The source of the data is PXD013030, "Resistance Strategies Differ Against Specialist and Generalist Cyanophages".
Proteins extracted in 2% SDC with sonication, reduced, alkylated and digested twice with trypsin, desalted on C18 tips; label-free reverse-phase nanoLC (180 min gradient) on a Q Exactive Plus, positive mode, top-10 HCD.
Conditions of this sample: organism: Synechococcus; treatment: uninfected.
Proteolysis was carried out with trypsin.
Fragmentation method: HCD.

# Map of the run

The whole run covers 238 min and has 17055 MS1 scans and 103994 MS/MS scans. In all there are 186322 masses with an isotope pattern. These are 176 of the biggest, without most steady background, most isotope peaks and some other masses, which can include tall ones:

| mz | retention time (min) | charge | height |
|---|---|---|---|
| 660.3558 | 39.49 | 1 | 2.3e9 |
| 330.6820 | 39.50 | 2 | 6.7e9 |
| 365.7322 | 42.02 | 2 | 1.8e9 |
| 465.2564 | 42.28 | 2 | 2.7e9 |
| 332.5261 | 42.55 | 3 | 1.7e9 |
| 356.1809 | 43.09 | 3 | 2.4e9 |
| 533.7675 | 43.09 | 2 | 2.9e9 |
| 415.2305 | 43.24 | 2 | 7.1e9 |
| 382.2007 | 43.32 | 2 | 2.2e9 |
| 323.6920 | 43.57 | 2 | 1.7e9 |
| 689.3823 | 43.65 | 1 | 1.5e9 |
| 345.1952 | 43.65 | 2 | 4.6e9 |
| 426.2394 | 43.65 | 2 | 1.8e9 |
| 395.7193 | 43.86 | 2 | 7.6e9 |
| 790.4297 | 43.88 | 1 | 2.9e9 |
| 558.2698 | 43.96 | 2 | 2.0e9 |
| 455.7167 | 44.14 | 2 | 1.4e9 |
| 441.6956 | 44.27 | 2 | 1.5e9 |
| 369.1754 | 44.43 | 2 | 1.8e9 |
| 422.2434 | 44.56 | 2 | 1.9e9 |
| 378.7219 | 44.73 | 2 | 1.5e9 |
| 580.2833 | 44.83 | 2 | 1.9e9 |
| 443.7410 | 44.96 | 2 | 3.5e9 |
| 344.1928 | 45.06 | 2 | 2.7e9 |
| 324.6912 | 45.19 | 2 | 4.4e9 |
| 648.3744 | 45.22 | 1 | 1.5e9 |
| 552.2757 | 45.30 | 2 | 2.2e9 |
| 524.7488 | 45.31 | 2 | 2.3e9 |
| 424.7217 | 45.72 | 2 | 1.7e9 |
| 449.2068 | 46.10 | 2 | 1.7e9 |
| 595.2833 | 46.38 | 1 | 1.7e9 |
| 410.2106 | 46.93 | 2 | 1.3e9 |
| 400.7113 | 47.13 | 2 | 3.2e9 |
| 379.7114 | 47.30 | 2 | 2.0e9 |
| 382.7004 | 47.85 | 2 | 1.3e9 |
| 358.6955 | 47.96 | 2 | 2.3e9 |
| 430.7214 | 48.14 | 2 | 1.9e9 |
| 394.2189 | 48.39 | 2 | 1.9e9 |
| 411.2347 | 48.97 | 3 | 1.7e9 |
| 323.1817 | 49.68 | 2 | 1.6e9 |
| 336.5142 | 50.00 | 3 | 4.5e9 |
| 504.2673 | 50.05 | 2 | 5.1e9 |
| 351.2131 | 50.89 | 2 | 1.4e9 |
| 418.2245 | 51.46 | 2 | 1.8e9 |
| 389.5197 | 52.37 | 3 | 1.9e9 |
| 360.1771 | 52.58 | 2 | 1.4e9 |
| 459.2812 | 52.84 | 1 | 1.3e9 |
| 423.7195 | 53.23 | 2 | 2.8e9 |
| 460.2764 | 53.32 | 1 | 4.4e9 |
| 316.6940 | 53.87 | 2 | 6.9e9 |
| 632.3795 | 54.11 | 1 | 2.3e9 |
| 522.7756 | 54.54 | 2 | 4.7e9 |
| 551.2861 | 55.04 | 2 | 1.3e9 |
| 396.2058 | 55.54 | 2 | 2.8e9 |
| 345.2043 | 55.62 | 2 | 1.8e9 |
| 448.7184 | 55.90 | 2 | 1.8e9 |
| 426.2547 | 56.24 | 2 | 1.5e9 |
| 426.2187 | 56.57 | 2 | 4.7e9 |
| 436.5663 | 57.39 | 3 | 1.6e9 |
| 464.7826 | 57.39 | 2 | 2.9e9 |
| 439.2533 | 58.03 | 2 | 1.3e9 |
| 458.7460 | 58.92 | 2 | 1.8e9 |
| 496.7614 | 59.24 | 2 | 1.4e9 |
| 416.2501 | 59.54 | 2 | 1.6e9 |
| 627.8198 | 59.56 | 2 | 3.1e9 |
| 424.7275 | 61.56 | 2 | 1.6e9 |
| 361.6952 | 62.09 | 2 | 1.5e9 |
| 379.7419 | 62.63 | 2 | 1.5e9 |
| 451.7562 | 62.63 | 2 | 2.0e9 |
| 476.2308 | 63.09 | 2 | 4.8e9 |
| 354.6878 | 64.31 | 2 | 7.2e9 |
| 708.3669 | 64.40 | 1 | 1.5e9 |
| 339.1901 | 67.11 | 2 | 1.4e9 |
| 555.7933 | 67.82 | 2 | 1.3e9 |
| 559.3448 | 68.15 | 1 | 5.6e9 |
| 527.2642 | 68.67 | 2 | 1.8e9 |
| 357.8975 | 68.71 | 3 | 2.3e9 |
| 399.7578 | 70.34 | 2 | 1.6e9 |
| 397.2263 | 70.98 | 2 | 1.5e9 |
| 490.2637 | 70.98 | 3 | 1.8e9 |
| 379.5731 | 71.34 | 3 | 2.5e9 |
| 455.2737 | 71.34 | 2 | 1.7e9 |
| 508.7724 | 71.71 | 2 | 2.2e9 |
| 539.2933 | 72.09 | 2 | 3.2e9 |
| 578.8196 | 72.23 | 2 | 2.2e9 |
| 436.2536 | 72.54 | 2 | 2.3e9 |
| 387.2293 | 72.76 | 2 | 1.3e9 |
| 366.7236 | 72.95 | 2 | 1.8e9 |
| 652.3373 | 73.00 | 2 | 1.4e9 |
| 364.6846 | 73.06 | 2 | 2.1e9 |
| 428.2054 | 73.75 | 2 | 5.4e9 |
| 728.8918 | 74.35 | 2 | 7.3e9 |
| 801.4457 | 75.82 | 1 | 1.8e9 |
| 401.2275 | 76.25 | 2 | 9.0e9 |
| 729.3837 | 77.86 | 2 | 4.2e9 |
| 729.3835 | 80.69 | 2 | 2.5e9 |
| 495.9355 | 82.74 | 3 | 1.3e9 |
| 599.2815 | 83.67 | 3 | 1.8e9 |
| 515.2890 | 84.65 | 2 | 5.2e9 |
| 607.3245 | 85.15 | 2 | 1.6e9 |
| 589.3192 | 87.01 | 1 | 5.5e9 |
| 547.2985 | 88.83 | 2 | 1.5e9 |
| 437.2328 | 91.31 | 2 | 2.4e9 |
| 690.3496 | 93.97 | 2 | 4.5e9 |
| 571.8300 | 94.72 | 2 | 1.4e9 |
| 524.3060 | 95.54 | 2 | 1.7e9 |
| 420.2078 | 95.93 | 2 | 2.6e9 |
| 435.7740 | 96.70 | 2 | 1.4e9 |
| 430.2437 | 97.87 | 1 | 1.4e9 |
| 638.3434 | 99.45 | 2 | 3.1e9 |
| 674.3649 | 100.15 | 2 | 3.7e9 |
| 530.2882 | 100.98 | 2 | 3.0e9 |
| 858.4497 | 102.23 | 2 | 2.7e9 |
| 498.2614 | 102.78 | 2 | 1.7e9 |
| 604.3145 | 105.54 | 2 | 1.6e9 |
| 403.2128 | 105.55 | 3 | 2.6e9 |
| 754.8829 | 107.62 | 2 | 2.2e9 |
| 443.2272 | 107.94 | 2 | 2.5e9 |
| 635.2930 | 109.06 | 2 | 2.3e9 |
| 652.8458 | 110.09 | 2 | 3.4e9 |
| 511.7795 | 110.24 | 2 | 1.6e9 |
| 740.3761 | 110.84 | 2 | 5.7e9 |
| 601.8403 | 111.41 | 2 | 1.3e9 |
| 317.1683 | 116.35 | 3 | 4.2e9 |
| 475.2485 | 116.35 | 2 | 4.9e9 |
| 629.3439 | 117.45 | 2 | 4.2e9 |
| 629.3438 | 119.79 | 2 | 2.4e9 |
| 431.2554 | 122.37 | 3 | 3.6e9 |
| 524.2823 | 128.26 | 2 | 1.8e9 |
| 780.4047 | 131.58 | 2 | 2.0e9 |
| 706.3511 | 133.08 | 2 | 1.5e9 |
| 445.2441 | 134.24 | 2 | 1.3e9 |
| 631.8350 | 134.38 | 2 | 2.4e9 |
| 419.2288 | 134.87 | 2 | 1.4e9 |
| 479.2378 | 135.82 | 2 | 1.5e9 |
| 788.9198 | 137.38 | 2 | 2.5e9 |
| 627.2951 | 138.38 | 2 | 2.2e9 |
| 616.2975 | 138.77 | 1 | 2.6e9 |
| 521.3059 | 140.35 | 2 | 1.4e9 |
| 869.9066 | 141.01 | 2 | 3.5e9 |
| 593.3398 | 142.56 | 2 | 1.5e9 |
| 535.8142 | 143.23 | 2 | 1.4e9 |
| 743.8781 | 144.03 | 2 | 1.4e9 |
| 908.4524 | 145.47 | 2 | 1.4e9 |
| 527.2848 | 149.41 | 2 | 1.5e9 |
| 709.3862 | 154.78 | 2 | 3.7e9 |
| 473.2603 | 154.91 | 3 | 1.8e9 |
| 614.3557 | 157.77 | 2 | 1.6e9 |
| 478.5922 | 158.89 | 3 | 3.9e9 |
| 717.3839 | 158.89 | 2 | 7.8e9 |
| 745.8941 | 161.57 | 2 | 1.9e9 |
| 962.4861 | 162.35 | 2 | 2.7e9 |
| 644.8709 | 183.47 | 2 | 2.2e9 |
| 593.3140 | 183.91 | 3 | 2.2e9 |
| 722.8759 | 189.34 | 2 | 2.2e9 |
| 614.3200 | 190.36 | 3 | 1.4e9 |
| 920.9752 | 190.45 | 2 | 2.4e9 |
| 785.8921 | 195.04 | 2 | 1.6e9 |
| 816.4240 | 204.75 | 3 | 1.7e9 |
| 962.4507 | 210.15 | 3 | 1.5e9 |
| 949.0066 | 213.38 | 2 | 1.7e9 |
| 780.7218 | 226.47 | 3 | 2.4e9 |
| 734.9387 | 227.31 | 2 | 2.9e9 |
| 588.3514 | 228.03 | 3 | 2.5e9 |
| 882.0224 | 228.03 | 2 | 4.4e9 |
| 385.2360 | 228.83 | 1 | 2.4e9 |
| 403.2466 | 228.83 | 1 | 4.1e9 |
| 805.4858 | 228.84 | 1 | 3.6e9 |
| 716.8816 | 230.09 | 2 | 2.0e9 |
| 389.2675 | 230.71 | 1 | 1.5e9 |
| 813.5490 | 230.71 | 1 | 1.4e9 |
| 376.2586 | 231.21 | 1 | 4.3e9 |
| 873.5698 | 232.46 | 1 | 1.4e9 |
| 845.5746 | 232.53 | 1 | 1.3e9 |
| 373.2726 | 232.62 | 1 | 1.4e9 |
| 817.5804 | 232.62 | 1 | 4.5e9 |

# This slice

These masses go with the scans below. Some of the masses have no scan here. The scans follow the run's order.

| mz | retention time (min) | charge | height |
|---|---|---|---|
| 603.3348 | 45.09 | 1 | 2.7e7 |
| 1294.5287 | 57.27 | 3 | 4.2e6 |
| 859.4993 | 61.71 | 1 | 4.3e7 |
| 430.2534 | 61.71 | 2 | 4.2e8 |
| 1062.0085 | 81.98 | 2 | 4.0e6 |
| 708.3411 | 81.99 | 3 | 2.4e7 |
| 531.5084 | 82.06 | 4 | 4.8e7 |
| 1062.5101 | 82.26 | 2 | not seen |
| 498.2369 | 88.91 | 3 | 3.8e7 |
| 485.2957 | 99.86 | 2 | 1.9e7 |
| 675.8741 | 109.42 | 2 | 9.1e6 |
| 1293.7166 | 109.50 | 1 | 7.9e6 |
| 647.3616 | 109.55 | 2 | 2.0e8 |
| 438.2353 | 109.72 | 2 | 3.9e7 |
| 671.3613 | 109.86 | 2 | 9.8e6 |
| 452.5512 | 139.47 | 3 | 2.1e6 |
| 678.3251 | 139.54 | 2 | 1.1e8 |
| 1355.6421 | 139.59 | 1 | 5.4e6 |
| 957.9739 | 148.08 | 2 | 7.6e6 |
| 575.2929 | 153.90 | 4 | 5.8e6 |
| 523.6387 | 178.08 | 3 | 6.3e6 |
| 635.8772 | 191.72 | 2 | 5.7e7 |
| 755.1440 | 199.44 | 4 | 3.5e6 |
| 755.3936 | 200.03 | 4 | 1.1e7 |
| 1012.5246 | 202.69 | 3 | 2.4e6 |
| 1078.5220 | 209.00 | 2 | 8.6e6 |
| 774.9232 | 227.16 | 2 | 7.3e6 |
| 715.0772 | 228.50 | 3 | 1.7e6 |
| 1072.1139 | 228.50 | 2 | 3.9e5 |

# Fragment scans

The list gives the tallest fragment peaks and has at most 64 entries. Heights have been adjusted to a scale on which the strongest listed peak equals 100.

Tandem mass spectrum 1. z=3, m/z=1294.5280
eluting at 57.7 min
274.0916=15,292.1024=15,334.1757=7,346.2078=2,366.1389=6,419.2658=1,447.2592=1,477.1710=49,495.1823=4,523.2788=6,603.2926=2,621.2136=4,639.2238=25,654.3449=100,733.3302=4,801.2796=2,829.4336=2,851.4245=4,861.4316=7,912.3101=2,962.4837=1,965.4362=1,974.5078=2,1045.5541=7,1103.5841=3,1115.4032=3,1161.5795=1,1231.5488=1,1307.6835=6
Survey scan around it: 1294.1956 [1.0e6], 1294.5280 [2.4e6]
Labelled peaks: no assignments
Putative peptide: none found

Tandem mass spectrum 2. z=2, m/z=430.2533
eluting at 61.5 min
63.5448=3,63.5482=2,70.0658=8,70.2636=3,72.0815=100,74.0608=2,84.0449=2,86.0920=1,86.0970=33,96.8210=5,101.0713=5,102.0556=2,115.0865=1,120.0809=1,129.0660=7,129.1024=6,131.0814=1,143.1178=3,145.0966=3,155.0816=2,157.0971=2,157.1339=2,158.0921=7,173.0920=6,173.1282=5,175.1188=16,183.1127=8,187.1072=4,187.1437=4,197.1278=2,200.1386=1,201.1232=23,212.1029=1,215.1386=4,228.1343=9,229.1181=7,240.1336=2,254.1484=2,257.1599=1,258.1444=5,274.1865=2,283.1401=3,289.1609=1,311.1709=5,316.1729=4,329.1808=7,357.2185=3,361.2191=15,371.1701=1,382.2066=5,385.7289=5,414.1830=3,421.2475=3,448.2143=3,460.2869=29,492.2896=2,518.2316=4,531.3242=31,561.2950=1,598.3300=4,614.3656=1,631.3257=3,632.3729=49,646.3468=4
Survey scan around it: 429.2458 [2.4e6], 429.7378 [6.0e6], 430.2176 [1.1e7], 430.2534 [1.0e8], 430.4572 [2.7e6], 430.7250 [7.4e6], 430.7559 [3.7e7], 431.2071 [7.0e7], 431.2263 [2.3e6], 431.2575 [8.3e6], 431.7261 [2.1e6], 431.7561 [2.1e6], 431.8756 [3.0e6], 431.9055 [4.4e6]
Labelled peaks: y_1+ = 175.1188, y_2+ = 274.1865, y_3+ = 361.2191, y_4+ = 460.2869, y_5+ = 531.3242, y_6+ = 632.3729, b_2+ = 129.0660, b_3+ = 228.1343, b_4+ = 329.1808, y_1-NH3+ = 158.0921, y_2-NH3+ = 257.1599, y_6-H2O+ = 614.3656, y_7-H2O++ = 357.2185, y_8-H2O++ = 385.7289, b_4-H2O+ = 311.1709, b_5-H2O+ = 382.2066, a_2+ = 101.0713, a_3+ = 200.1386, precursor-H2O++ = 421.2475, int. GV-CO = 129.1024, int. TA-CO = 145.0966, int. TA-H2O = 155.0816, int. GV = 157.0971, int. TA = 173.0920, int. VT-CO = 173.1282, int. VT-H2O = 183.1127, int. VS = 187.1072, int. VT = 201.1232, int. GVT-H2O = 240.1336, int. GVT = 258.1444, Imm-V = 72.0815, Imm-T = 74.0608
Putative peptide: AGVTAVSVR
Reliability: 99%

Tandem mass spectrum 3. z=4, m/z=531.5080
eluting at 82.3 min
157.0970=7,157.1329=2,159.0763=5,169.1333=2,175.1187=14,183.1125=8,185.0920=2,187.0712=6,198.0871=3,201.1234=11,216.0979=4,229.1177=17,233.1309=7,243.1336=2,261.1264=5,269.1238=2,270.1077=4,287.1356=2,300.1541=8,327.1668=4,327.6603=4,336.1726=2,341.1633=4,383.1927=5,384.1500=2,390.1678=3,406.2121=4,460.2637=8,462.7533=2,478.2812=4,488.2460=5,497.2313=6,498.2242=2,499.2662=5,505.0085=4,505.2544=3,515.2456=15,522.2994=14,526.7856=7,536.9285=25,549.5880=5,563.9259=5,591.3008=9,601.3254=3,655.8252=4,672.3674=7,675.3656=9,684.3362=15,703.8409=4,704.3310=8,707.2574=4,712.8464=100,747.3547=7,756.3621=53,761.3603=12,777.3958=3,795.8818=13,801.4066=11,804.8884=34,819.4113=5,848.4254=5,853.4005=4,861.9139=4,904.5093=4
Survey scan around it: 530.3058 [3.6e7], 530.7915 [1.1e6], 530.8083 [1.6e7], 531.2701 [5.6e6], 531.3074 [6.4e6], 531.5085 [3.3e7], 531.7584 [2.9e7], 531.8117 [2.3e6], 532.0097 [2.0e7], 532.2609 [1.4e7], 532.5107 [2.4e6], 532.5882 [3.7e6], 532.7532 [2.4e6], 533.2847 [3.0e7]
Labelled peaks: y_1+ = 175.1187, y_3+ = 460.2637, y_6++ = 406.2121, y_7++ = 462.7533, y_8++ = 526.7856, y_9++ = 591.3008, y_10++ = 655.8252, y_11++ = 684.3362, y_12++ = 712.8464, y_14++ = 804.8884, y_14+++ = 536.9285, y_15++ = 861.9139, b_2+ = 229.1177, b_3+ = 300.1541, b_5+ = 515.2456, y_2-NH3+ = 287.1356, y_12-H2O++ = 703.8409, y_12-NH3++ = 704.3310, y_13-H2O++ = 747.3547, y_14-H2O++ = 795.8818, y_15-NH3++ = 853.4005, b_4-H2O+ = 383.1927, b_5-H2O+ = 497.2313, b_5-NH3+ = 498.2242, a_2+ = 201.1234, int. PS-CO = 157.0970, int. DA-CO = 159.0763, int. PS = 185.0920, int. DA = 187.0712, int. TN-H2O = 198.0871, int. TN = 216.0979
Putative peptide: LDATNPSGGEEQIHVDRER
Reliability: 99%

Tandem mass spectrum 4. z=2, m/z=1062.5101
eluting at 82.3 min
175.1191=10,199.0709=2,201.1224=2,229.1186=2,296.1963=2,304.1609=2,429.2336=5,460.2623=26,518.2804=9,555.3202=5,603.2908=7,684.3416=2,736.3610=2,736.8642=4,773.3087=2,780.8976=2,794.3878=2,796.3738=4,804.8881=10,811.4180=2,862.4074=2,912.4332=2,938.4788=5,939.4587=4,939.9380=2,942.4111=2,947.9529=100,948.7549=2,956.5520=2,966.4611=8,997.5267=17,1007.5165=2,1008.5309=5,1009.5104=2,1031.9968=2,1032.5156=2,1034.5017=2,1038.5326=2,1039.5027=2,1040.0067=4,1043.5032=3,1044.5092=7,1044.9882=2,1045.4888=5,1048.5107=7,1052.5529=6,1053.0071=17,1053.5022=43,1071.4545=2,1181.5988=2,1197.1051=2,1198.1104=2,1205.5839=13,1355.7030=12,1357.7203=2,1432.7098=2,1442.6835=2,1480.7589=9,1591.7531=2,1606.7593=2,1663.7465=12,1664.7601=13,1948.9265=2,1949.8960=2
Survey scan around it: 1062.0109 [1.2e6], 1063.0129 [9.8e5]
Labelled peaks: y_1+ = 175.1191, y_2+ = 304.1609, y_3+ = 460.2623, y_6+ = 811.4180, y_8+ = 1052.5529, y_9+ = 1181.5988, y_11++ = 684.3416, y_14++ = 804.8881, y_16++ = 912.4332, y_17++ = 947.9529, b_2+ = 229.1186, b_10+ = 942.4111, b_11+ = 1071.4545, b_16+ = 1663.7465, b_18+ = 1948.9265, y_6-NH3+ = 794.3878, y_14-NH3+ = 1591.7531, y_14-NH3++ = 796.3738, a_2+ = 201.1224, precursor-H2O++ = 1053.0071, precursor-NH3++ = 1053.5022, b_16+ isotope = 1664.7601
Putative peptide: LDATNPSGGEEQIHVDRER selected as M+1
Reliability: 99%

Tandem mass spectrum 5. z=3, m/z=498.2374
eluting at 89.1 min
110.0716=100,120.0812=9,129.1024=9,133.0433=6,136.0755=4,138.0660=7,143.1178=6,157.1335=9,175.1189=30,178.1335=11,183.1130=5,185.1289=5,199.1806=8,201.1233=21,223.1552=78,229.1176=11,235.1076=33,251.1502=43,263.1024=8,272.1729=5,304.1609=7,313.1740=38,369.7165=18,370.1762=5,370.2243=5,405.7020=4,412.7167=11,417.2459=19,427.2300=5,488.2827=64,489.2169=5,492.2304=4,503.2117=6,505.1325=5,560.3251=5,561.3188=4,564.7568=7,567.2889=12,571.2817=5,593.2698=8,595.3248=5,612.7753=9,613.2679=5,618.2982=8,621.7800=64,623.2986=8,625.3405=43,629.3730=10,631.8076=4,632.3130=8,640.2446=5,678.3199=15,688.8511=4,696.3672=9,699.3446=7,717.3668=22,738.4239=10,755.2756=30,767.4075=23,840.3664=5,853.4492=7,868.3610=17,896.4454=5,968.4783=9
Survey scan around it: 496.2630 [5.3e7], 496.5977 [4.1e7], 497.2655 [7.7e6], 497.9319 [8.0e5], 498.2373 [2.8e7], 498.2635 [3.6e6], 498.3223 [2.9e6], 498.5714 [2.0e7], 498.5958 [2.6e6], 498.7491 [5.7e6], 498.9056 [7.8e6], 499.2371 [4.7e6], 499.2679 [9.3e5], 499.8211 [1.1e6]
Labelled peaks: y_1+ = 175.1189, y_2+ = 304.1609, y_3+ = 417.2459, y_4+ = 488.2827, y_5+ = 625.3405, y_5++ = 313.1740, y_6+ = 738.4239, y_6++ = 369.7165, y_7+ = 853.4492, y_7++ = 427.2300, y_8+ = 968.4783, y_9++ = 564.7568, y_10++ = 593.2698, y_11++ = 621.7800, y_12++ = 678.3199, b_2+ = 251.1502, b_6+ = 640.2446, b_7+ = 755.2756, b_8+ = 868.3610, b_9++ = 503.2117, y_11-H2O++ = 612.7753, y_11-NH3++ = 613.2679, a_2+ = 223.1552, a_8+ = 840.3664, precursor-H2O+++ = 492.2304, int. AL-CO = 157.1335, int. AL = 185.1289, int. DL-CO = 201.1233, int. DL = 229.1176, Imm-H = 110.0716, Imm-C(cam) = 133.0433
Putative peptide: HIGGC(+57.02)DDLHALER
Reliability: 99%

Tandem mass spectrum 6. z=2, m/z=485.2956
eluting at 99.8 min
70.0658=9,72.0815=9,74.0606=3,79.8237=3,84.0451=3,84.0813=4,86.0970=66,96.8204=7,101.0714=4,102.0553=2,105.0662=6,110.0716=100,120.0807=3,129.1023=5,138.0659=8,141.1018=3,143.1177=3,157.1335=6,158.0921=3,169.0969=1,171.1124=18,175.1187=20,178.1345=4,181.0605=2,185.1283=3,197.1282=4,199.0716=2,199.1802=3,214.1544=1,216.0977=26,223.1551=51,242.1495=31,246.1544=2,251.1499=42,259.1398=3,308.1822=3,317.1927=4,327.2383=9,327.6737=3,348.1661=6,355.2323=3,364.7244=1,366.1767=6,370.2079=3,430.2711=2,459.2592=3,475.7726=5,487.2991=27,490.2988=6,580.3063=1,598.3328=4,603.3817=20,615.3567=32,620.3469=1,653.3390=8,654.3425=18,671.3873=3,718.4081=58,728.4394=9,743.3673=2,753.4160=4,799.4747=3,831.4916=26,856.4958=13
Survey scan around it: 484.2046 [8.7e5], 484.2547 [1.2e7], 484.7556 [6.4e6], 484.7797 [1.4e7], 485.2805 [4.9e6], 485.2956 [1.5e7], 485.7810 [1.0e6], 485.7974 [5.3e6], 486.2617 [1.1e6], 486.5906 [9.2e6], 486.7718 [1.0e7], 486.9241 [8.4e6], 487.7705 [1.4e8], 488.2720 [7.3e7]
Labelled peaks: y_1+ = 175.1187, y_2+ = 246.1544, y_3+ = 317.1927, y_4+ = 430.2711, y_5+ = 487.2991, y_6+ = 615.3567, y_6++ = 308.1822, y_7+ = 728.4394, y_7++ = 364.7244, y_8+ = 799.4747, y_9+ = 856.4958, b_2+ = 171.1124, b_3+ = 242.1495, b_4+ = 355.2323, y_1-NH3+ = 158.0921, y_6-NH3+ = 598.3328, a_2+ = 143.1177, a_3+ = 214.1544, a_4+ = 327.2383, int. GAIQ = 370.2079, Imm-Q-NH3 = 84.0451, Imm-L/I = 86.0970, Imm-Q = 101.0714
Putative peptide: IGAIQGLAAR
Reliability: 99%

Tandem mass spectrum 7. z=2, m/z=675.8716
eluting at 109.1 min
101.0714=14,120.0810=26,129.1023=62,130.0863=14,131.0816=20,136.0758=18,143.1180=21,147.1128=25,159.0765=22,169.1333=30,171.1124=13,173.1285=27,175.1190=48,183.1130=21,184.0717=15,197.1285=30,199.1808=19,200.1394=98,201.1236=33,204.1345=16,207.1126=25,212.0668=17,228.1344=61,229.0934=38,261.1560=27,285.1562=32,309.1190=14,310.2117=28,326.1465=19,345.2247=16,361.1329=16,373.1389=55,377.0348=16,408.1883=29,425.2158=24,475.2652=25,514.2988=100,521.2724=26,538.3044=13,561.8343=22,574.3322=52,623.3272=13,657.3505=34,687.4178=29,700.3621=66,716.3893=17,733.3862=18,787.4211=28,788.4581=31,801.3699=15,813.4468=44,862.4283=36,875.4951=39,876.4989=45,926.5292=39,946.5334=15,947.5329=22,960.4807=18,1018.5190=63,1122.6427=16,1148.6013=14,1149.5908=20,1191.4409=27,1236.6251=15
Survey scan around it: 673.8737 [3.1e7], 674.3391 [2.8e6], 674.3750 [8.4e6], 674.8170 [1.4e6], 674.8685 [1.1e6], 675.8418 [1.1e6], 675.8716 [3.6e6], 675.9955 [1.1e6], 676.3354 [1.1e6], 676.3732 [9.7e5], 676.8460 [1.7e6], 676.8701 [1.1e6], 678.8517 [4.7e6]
Labelled peaks: no assignments
Putative peptide: unknown

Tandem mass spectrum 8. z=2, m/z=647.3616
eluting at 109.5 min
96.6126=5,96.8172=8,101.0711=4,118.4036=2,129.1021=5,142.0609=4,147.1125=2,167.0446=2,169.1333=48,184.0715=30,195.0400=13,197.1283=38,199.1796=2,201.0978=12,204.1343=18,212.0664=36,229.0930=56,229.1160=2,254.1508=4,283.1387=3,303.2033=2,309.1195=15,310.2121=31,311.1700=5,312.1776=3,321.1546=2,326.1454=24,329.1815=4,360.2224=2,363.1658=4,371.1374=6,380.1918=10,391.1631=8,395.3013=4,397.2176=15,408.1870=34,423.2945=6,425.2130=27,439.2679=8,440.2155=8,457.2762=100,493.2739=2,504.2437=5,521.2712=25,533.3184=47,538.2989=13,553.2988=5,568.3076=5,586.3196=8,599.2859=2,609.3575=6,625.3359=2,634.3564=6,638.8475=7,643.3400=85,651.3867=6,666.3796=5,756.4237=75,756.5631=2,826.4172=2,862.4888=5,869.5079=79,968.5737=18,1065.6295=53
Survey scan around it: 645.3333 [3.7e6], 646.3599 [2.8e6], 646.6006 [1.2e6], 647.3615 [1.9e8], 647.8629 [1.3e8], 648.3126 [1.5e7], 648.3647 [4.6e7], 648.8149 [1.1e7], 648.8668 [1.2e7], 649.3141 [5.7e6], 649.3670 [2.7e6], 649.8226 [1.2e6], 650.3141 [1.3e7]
Labelled peaks: y_1+ = 147.1125, y_2+ = 204.1343, y_3+ = 303.2033, y_4+ = 360.2224, y_5+ = 457.2762, y_6+ = 586.3196, y_7+ = 643.3400, y_8+ = 756.4237, y_9+ = 869.5079, y_10+ = 968.5737, y_11+ = 1065.6295, y_11++ = 533.3184, b_2+ = 229.0930, b_3+ = 326.1454, b_4+ = 425.2130, b_5+ = 538.2989, b_6+ = 651.3867, y_1-H2O+ = 129.1021, y_6-H2O+ = 568.3076, y_7-H2O+ = 625.3359, b_2-NH3+ = 212.0664, b_3-NH3+ = 309.1195, b_4-NH3+ = 408.1870, b_5-NH3+ = 521.2712, b_6-NH3+ = 634.3564, a_2+ = 201.0978, a_4+ = 397.2176, precursor-NH3++ = 638.8475, int. PV-CO = 169.1333, int. PV = 197.1283, int. PGV = 254.1508, int. PVL = 310.2121, int. NPV = 311.1700, int. PVLI = 423.2945, int. PVLIGE = 609.3575
Putative peptide: NNPVLIGEPGVGK
Reliability: 99%

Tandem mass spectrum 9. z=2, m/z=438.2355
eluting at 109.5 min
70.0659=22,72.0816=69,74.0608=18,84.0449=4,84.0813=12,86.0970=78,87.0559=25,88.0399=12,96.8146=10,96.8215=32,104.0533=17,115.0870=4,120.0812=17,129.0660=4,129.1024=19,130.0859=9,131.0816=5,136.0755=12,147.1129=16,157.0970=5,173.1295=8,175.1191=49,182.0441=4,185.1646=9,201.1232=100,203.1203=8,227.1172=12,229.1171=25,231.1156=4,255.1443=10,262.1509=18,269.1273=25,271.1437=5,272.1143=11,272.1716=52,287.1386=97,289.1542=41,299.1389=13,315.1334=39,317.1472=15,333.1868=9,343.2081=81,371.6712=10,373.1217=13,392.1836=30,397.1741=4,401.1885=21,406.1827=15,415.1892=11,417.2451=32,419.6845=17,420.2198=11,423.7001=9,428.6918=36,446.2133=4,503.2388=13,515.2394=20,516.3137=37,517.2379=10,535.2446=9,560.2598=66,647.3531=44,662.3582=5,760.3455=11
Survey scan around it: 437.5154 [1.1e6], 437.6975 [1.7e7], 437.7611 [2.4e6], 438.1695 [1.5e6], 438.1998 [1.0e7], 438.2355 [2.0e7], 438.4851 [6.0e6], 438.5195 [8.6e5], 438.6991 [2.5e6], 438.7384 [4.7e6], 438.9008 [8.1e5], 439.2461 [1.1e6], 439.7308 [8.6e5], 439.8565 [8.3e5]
Labelled peaks: y_1+ = 175.1191, y_3+ = 417.2451, y_4+ = 516.3137, y_5+ = 647.3531, b_2+ = 229.1171, a_1+ = 88.0399, a_2+ = 201.1232, Imm-V = 72.0816, Imm-E-H2O = 84.0449, Imm-L/I = 86.0970, Imm-M = 104.0533
Putative peptide: DLMVIER
Reliability: 95%

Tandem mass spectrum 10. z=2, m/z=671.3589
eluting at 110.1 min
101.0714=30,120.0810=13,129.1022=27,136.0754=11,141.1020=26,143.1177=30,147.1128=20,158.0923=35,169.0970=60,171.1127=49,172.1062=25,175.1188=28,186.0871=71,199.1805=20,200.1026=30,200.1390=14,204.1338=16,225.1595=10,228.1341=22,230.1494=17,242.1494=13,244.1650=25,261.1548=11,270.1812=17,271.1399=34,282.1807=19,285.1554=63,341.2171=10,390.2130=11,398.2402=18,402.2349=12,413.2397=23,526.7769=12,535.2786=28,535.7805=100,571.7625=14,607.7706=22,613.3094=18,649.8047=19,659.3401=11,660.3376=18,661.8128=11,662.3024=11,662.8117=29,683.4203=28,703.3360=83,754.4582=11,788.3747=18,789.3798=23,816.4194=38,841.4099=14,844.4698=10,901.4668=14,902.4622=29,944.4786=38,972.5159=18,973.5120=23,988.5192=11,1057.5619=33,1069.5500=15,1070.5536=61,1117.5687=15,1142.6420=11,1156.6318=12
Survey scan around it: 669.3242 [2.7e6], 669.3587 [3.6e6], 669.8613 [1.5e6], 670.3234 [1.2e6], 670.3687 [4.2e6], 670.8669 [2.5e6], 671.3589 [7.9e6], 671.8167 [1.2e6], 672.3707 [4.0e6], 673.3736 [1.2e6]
Labelled peaks: y_1+ = 175.1188, y_6+ = 703.3360, y_7+ = 816.4194, y_8+ = 944.4786, y_9+ = 1057.5619, y_10+ = 1156.6318, b_2+ = 186.0871, b_3+ = 285.1554, b_4+ = 398.2402, a_2+ = 158.0923, int. VLQ = 341.2171, Imm-Q = 101.0714
Putative peptide: (+57.02)-GAVLQLPQSSER
Reliability: 70%

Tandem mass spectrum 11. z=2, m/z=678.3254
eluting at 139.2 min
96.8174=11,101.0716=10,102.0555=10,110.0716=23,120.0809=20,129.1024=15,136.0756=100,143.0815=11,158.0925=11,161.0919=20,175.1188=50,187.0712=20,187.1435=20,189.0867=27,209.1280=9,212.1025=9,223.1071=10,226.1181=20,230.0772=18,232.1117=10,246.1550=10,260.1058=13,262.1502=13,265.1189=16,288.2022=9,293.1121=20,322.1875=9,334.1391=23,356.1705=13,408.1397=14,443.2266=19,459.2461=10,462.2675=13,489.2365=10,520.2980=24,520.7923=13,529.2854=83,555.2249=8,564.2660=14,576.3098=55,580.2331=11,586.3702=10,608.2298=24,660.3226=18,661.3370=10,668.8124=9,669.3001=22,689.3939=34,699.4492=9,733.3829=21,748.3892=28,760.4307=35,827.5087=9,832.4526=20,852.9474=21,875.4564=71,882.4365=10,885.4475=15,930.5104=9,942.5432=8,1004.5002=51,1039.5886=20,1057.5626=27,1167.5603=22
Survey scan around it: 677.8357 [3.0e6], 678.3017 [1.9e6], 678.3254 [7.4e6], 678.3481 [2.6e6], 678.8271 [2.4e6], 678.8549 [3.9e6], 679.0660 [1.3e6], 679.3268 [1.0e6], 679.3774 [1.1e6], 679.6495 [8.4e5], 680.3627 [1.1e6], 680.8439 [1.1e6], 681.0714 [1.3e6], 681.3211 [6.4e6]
Labelled peaks: y_1+ = 175.1188, y_2+ = 262.1502, y_4+ = 462.2675, y_5+ = 576.3098, y_6+ = 689.3939, y_7+ = 760.4307, y_8+ = 875.4564, y_9+ = 1004.5002, y_10+ = 1167.5603, b_2+ = 189.0867, y_1-NH3+ = 158.0925, b_3-H2O+ = 334.1391, a_2+ = 161.0919, int. YED = 408.1397, Imm-E = 102.0555, Imm-Y = 136.0756
Putative peptide: TSYEDAINSLSR
Reliability: 99%

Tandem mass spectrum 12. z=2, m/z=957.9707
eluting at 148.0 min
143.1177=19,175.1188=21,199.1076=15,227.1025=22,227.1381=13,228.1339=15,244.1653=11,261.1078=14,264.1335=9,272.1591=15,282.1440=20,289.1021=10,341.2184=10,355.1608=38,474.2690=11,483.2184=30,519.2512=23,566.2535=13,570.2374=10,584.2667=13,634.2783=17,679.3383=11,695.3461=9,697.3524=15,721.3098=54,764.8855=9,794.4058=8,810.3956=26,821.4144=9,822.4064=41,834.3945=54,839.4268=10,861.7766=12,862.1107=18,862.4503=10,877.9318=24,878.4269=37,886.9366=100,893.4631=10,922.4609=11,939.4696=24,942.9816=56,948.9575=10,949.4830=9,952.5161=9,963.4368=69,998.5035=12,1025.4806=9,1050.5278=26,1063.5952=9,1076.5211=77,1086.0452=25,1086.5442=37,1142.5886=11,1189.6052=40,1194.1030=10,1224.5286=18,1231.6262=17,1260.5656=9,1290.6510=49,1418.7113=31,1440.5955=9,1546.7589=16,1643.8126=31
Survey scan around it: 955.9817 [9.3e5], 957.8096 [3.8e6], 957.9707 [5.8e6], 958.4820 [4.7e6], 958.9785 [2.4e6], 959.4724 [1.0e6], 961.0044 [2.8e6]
Labelled peaks: y_1+ = 175.1188, y_4+ = 519.2512, y_5+ = 634.2783, y_6+ = 721.3098, y_7+ = 834.3945, y_8+ = 963.4368, y_9+ = 1076.5211, y_10+ = 1189.6052, y_11+ = 1290.6510, y_12+ = 1418.7113, y_13+ = 1546.7589, y_15++ = 886.9366, y_16++ = 922.4609, b_8+ = 839.4268, b_9+ = 952.5161, y_13-H2O++ = 764.8855, y_15-H2O++ = 877.9318, y_15-NH3++ = 878.4269, b_8-H2O+ = 821.4144, b_8-NH3+ = 822.4064, int. PE-CO = 199.1076, int. PE = 227.1025, int. PEQ = 355.1608, int. PEQQ = 483.2184, int. PEQQT = 584.2667, int. PEQQTL = 697.3524
Putative peptide: AAPEQQTLLELSDTNER
Reliability: 99%

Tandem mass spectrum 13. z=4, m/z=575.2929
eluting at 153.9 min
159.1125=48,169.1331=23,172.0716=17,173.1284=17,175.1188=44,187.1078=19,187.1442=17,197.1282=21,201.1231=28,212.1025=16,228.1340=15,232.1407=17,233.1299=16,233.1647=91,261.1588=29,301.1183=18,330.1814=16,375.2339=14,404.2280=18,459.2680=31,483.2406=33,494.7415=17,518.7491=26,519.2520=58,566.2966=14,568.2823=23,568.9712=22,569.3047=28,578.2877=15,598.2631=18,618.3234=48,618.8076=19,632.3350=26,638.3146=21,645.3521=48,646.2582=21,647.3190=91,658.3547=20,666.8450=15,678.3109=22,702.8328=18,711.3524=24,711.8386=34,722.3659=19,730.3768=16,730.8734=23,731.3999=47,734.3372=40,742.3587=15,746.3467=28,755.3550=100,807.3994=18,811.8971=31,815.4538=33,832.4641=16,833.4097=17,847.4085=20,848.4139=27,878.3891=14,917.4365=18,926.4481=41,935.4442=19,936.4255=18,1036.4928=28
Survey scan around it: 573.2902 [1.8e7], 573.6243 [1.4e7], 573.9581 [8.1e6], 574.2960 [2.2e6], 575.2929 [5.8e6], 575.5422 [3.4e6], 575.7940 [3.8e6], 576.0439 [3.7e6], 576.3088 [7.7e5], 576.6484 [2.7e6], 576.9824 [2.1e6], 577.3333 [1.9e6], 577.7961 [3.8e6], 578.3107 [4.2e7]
Labelled peaks: y_1+ = 175.1188, y_2+ = 232.1407, y_4+ = 483.2406, y_5+ = 598.2631, y_6+ = 711.3524, y_7+ = 848.4139, y_8+ = 935.4442, y_9+ = 1036.4928, y_9++ = 518.7491, y_10++ = 568.2823, y_11++ = 618.8076, y_12++ = 647.3190, y_13++ = 711.8386, y_14++ = 755.3550, y_15++ = 811.8971, y_16++ = 847.4085, y_18++ = 926.4481, b_2+ = 261.1588, y_8-H2O+ = 917.4365, y_12-H2O++ = 638.3146, y_13-H2O++ = 702.8328, y_14-H2O++ = 746.3467, b_3-H2O+ = 330.1814, b_7-H2O+ = 658.3547, a_2+ = 233.1647, int. SV-CO = 159.1125, int. NG = 172.0716, int. IS-CO = 173.1284, int. SV = 187.1078, int. IS = 201.1231
Putative peptide: FISVGTALSEGTVTSHLDHNGR
Reliability: 99%
Likely co-fragmented peptide: AKEEGFDTLLVDTAGR/3 at m/z 574.63, with y_4+ = 404.2280, y_5+ = 519.2520, y_6+ = 618.3234, y_7+ = 731.3999, b_8+ = 878.3891

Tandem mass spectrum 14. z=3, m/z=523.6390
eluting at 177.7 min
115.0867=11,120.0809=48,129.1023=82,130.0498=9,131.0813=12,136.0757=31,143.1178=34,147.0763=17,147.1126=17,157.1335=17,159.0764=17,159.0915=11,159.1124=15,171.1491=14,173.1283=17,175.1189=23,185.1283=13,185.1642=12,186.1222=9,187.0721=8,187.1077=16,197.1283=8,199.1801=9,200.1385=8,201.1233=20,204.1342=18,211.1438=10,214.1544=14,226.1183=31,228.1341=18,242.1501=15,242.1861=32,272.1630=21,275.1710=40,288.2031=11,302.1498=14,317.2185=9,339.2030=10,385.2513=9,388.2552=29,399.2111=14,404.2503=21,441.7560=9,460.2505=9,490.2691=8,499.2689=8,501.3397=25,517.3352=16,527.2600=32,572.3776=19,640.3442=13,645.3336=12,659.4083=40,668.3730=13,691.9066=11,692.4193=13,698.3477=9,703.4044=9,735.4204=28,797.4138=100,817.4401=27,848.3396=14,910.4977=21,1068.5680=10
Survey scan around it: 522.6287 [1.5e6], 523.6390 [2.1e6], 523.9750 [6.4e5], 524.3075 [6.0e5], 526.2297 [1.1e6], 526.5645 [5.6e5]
Labelled peaks: y_1+ = 147.0763, y_2+ = 275.1710, y_3+ = 388.2552, y_4+ = 501.3397, y_5+ = 572.3776, y_6+ = 659.4083, y_12++ = 691.9066, y_13++ = 735.4204, b_2+ = 187.1077, b_6+ = 668.3730, b_7+ = 797.4138, b_7++ = 399.2111, b_8+ = 910.4977, b_9++ = 499.2689, b_10+ = 1068.5680, y_1-NH3+ = 130.0498, b_9-H2O++ = 490.2691, b_13-NH3++ = 703.4044, a_2+ = 159.1124
Putative peptide: VSIRPDEISAILKQ
Reliability: 99%

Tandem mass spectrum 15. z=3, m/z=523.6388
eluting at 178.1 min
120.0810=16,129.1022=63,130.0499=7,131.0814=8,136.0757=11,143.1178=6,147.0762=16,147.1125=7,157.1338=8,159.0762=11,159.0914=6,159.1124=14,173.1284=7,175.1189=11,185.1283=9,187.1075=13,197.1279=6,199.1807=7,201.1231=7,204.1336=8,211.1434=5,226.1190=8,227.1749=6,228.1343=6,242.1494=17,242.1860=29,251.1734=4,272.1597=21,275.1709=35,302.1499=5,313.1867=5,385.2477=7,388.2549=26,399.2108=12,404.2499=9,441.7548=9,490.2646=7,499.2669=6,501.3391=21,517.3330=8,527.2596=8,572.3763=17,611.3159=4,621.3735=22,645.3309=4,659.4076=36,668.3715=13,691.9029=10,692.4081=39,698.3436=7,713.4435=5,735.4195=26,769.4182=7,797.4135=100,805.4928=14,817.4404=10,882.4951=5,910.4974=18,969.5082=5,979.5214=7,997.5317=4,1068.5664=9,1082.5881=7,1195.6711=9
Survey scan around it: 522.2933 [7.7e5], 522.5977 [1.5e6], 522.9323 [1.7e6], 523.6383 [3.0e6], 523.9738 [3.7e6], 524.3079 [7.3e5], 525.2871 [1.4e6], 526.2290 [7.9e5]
The same precursor as scan 14 and at about the same time. Shared peaks include that scan's y_1+, y_2+, y_3+, y_4+, y_5+, y_6+, y_12++ and y_13++.
Labelled peaks: y_1+ = 147.0762, y_2+ = 275.1709, y_3+ = 388.2549, y_4+ = 501.3391, y_4++ = 251.1734, y_5+ = 572.3763, y_6+ = 659.4076, y_12++ = 691.9029, y_13++ = 735.4195, b_2+ = 187.1075, b_6+ = 668.3715, b_7+ = 797.4135, b_7++ = 399.2108, b_8+ = 910.4974, b_9+ = 997.5317, b_9++ = 499.2669, b_10+ = 1068.5664, y_1-NH3+ = 130.0499, b_9-H2O+ = 979.5214, b_9-H2O++ = 490.2646, a_2+ = 159.1124, a_7+ = 769.4182, int. SA-CO = 131.0814, int. AI-CO = 157.1338, int. SA = 159.0762, int. SI-CO = 173.1284, int. AI = 185.1283, int. IL-CO = 199.1807, int. SI = 201.1231, int. IL = 227.1749, int. LK = 242.1860, int. ISA = 272.1597
Putative peptide: VSIRPDEISAILKQ
Reliability: 99%

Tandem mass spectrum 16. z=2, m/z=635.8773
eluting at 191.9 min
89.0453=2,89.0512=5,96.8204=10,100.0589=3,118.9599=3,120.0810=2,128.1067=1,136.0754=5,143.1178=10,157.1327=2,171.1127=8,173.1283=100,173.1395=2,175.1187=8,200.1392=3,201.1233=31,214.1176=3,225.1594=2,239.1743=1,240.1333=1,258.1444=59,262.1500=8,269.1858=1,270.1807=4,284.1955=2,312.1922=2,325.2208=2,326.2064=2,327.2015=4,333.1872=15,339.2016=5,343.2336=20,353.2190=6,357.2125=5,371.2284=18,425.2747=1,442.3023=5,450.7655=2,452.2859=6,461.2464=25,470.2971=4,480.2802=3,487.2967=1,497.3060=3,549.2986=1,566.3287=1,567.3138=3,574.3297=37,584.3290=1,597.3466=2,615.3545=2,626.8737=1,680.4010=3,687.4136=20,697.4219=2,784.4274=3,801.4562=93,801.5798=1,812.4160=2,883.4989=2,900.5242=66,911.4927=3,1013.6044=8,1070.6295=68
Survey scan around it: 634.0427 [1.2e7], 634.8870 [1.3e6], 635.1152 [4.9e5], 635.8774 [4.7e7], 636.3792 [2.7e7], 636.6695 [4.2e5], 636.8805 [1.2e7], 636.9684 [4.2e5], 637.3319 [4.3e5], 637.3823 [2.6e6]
Labelled peaks: y_1+ = 175.1187, y_2+ = 262.1500, y_3+ = 333.1872, y_4+ = 461.2464, y_5+ = 574.3297, y_6+ = 687.4136, y_7+ = 801.4562, y_8+ = 900.5242, y_8++ = 450.7655, y_9+ = 1013.6044, y_10+ = 1070.6295, b_2+ = 201.1233, b_3+ = 258.1444, b_4+ = 371.2284, b_5+ = 470.2971, b_7+ = 697.4219, y_7-NH3+ = 784.4274, y_8-NH3+ = 883.4989, b_3-H2O+ = 240.1333, b_4-H2O+ = 353.2190, b_5-H2O+ = 452.2859, b_6-H2O+ = 566.3287, b_6-NH3+ = 567.3138, b_7-NH3+ = 680.4010, a_2+ = 173.1283, a_4+ = 343.2336, a_5+ = 442.3023, precursor-H2O++ = 626.8737, int. IG-CO = 143.1178, int. IG = 171.1127, int. VN = 214.1176, int. GLV = 270.1807, int. IGL = 284.1955, int. LVN = 327.2015
Putative peptide: SIGLVNLLQASR
Reliability: 99%

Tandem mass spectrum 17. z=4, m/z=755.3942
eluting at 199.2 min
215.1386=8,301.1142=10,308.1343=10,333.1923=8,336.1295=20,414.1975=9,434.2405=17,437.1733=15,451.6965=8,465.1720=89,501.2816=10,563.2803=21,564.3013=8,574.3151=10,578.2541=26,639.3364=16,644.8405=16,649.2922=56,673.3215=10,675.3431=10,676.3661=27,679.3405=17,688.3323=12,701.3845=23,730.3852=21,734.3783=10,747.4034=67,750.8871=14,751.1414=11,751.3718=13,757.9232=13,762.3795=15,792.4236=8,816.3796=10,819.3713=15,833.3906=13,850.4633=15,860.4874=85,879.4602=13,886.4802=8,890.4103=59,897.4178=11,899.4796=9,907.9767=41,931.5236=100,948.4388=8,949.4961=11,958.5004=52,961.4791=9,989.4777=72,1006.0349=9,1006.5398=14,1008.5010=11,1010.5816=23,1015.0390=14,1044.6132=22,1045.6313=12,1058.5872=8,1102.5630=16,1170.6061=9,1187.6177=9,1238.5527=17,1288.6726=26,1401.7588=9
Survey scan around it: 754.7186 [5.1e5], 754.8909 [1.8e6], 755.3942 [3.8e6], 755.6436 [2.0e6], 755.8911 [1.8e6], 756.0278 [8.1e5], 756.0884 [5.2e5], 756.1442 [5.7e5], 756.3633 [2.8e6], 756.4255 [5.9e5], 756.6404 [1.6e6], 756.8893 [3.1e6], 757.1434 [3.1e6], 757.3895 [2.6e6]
Labelled peaks: y_5+ = 574.3151, y_10+ = 1058.5872, y_11+ = 1187.6177, y_12+ = 1288.6726, y_12++ = 644.8405, y_13+ = 1401.7588, y_13++ = 701.3845, y_14++ = 757.9232, y_16++ = 850.4633, y_17++ = 907.9767, y_18++ = 958.5004, y_18+++ = 639.3364, y_19++ = 1015.0390, b_6+ = 688.3323, b_7+ = 819.3713, b_8+ = 890.4103, b_9+ = 989.4777, b_10+ = 1102.5630, y_11-NH3+ = 1170.6061, y_18-H2O++ = 949.4961, y_19-H2O++ = 1006.0349, a_9+ = 961.4791, precursor-NH3++++ = 750.8871, int. N(+0.98)GQ = 301.1142, int. N(+0.98)GQL = 414.1975, precursor-NH3++++ isotope = 751.1414, y_19-H2O++ isotope = 1006.5398
Putative peptide: KAMLEDMAVLTN(+0.98)GQLITEDAGLKLENAK selected as M+1
Reliability: 90%

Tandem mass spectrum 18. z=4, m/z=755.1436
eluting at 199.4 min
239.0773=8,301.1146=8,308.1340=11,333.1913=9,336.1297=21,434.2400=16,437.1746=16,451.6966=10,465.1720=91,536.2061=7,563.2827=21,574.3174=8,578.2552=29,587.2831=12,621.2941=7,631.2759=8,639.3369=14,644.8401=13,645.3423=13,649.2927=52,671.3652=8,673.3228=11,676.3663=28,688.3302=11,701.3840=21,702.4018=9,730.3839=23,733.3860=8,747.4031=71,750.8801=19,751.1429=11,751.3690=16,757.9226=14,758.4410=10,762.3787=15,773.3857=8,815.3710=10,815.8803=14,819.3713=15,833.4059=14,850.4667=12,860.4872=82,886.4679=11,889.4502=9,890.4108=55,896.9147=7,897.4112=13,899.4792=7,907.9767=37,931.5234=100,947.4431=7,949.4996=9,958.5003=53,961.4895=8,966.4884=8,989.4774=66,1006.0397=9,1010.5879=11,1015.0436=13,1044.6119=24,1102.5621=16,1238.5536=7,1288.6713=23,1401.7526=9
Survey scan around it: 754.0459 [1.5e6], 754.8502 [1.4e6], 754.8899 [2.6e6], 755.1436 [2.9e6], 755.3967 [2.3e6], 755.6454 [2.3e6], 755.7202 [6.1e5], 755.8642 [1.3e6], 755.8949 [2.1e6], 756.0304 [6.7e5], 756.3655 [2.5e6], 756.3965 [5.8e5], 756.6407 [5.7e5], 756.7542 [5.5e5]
Labelled peaks: y_5+ = 574.3174, y_12+ = 1288.6713, y_12++ = 644.8401, y_13+ = 1401.7526, y_13++ = 701.3840, y_14++ = 757.9226, y_16++ = 850.4667, y_17++ = 907.9767, y_18++ = 958.5003, y_18+++ = 639.3369, y_19++ = 1015.0436, b_6+ = 688.3302, b_7+ = 819.3713, b_8+ = 890.4108, b_9+ = 989.4774, b_10+ = 1102.5621, y_18-H2O++ = 949.4996, y_19-H2O++ = 1006.0397, precursor-NH3++++ = 750.8801, int. N(+0.98)GQ = 301.1146, y_12++ isotope = 645.3423
Putative peptide: KAMLEDMAVLTN(+0.98)GQLITEDAGLKLENAK
Reliability: 90%

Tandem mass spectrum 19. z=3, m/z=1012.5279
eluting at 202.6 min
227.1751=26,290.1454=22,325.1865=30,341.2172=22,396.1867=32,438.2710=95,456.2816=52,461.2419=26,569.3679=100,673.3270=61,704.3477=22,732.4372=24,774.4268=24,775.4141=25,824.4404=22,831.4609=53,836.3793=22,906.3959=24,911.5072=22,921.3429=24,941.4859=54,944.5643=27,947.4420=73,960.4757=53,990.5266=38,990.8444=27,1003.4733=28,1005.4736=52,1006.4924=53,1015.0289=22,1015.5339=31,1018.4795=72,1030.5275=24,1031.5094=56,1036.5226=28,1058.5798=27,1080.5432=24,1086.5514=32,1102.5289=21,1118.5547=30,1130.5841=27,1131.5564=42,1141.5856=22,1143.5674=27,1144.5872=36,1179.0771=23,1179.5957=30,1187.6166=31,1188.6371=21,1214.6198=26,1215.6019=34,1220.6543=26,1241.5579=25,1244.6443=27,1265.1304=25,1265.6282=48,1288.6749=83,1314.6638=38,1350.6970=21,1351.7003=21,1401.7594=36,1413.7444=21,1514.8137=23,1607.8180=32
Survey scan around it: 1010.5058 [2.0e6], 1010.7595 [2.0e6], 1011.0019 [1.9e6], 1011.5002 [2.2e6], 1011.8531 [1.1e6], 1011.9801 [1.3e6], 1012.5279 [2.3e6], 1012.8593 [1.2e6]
Labelled peaks: y_4+ = 461.2419, y_10+ = 1058.5798, y_11+ = 1187.6166, y_12+ = 1288.6749, y_13+ = 1401.7594, y_14+ = 1514.8137, y_25++ = 1351.7003, b_8+ = 906.3959, b_9+ = 1005.4736, b_10+ = 1118.5547
Putative peptide: KAMLEDM(+15.99)AVLTNGQLITEDAGLKLENAK selected as M+3
Reliability: 60%
Other candidates: KAM(+15.99)LEDMAVLTNGQLITEDAGLKLENAK selected as M+3, probability 15%; KAMLEDM(+15.99)AVLTN(+0.98)GQLITEDAGLKLENAK selected as M+2, probability 10%

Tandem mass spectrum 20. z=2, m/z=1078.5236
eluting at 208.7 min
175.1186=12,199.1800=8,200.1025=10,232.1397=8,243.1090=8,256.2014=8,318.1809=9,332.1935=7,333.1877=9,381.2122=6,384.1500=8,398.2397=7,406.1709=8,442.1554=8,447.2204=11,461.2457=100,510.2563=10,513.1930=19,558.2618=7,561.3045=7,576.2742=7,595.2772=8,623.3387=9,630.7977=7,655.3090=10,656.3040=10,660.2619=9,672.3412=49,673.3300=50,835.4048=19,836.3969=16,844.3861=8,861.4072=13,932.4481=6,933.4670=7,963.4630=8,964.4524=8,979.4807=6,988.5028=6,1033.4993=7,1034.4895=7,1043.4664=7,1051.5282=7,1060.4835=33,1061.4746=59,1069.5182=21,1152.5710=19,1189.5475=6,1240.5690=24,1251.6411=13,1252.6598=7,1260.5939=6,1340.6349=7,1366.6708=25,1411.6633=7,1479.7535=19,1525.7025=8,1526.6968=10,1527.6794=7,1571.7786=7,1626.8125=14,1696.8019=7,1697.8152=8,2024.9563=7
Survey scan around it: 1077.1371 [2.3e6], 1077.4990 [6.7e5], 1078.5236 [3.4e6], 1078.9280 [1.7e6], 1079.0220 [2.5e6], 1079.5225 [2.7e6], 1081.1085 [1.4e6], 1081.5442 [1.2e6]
Labelled peaks: no assignments
Putative peptide: no peptide assigned

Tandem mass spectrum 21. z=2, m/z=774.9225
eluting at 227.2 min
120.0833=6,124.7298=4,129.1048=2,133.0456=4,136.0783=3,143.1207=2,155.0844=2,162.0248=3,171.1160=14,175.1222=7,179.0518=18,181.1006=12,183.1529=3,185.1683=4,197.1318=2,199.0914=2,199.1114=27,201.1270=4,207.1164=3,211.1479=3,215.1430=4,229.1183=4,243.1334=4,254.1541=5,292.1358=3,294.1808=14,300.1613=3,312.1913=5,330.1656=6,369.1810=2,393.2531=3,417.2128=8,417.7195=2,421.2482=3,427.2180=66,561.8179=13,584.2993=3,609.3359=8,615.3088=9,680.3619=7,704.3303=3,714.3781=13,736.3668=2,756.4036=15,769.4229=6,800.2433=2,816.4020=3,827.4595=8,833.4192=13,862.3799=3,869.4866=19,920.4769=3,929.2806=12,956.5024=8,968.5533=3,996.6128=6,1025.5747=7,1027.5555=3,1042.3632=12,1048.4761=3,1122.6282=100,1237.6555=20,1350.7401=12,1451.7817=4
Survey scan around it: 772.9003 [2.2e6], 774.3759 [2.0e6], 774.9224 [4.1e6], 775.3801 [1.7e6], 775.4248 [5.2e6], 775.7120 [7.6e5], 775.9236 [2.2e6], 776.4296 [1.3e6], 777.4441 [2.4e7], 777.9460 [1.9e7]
Labelled peaks: y_5+ = 609.3359, y_6+ = 756.4036, y_7+ = 869.4866, y_8+ = 968.5533, y_9+ = 1025.5747, y_10+ = 1122.6282, y_10++ = 561.8179, y_11+ = 1237.6555, y_12+ = 1350.7401, y_13+ = 1451.7817, b_3+ = 312.1913, b_4+ = 427.2180, b_7+ = 680.3619, b_3-H2O+ = 294.1808, int. LD = 229.1183, int. TLD = 330.1656
Putative peptide: PTLDPGVIFGYLTR
Reliability: 99%

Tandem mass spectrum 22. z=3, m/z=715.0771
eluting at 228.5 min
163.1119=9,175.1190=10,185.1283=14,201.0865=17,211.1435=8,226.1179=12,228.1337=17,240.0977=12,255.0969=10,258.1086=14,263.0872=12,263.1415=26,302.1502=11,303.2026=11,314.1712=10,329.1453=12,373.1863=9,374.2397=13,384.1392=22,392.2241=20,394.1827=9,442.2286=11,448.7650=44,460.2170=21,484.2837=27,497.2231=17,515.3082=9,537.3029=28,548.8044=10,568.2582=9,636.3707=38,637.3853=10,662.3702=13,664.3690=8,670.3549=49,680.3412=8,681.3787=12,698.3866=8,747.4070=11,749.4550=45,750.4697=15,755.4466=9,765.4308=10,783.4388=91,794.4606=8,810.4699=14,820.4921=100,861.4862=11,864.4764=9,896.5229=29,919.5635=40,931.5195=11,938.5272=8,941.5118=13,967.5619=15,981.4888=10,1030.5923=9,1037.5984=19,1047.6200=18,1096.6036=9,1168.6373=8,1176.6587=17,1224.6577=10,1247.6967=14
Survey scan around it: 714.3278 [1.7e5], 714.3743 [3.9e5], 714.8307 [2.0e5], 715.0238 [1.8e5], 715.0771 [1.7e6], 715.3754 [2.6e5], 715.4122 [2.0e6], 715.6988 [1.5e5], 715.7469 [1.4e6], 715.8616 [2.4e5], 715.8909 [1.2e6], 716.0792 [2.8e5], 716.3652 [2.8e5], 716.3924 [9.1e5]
Labelled peaks: y_3+ = 303.2026, y_4+ = 374.2397, y_5+ = 537.3029, y_6+ = 636.3707, y_7+ = 749.4550, y_8+ = 820.4921, y_9+ = 919.5635, y_10+ = 1047.6200, y_11+ = 1176.6587, y_12+ = 1247.6967, b_2+ = 226.1179, b_3+ = 373.1863, b_4+ = 460.2170, b_6+ = 670.3549, b_7+ = 783.4388, b_8+ = 896.5229, b_9+ = 967.5619, b_10+ = 1096.6036, b_11+ = 1224.6577, y_10-NH3+ = 1030.5923, b_7-H2O+ = 765.4308, a_7+ = 755.4466, int. LA = 185.1283, int. AE = 201.0865, int. PL = 211.1435, int. QV = 228.1337, int. EQ-H2O = 240.0977, int. EQ = 258.1086, int. LAE = 314.1712, int. AEQ = 329.1453, int. LAEQ = 442.2286
Putative peptide: PQFSPLILAEQVAIVYAGVK
Reliability: 99%

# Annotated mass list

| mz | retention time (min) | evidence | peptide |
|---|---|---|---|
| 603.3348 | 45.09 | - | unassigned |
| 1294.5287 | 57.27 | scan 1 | unassigned |
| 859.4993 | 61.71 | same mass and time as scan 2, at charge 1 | AGVTAVSVR |
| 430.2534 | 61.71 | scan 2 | AGVTAVSVR |
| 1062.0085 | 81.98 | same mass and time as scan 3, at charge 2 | LDATNPSGGEEQIHVDRER |
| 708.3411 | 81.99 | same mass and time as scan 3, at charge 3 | LDATNPSGGEEQIHVDRER |
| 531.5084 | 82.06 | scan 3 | LDATNPSGGEEQIHVDRER |
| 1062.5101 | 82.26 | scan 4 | LDATNPSGGEEQIHVDRER selected as M+1 |
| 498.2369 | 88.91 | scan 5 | HIGGC(+57.02)DDLHALER |
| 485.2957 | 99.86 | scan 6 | IGAIQGLAAR |
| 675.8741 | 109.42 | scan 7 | unassigned |
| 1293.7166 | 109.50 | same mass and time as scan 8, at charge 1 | NNPVLIGEPGVGK |
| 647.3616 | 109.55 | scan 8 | NNPVLIGEPGVGK |
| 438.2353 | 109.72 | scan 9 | DLMVIER |
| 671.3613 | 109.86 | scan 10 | (+57.02)-GAVLQLPQSSER (uncertain) |
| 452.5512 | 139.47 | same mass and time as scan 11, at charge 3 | TSYEDAINSLSR |
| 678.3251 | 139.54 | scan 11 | TSYEDAINSLSR |
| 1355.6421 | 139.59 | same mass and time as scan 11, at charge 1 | TSYEDAINSLSR |
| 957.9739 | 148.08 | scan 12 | AAPEQQTLLELSDTNER |
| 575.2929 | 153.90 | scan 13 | FISVGTALSEGTVTSHLDHNGR |
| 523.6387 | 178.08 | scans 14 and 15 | VSIRPDEISAILKQ |
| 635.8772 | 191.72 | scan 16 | SIGLVNLLQASR |
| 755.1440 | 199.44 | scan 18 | KAMLEDMAVLTN(+0.98)GQLITEDAGLKLENAK |
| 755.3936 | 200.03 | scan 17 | KAMLEDMAVLTN(+0.98)GQLITEDAGLKLENAK selected as M+1 |
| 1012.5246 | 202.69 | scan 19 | KAMLEDM(+15.99)AVLTNGQLITEDAGLKLENAK selected as M+3 (modification uncertain) |
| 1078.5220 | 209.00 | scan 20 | unassigned |
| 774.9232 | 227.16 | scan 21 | PTLDPGVIFGYLTR |
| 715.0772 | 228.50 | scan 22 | PQFSPLILAEQVAIVYAGVK |
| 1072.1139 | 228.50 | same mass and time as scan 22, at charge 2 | PQFSPLILAEQVAIVYAGVK |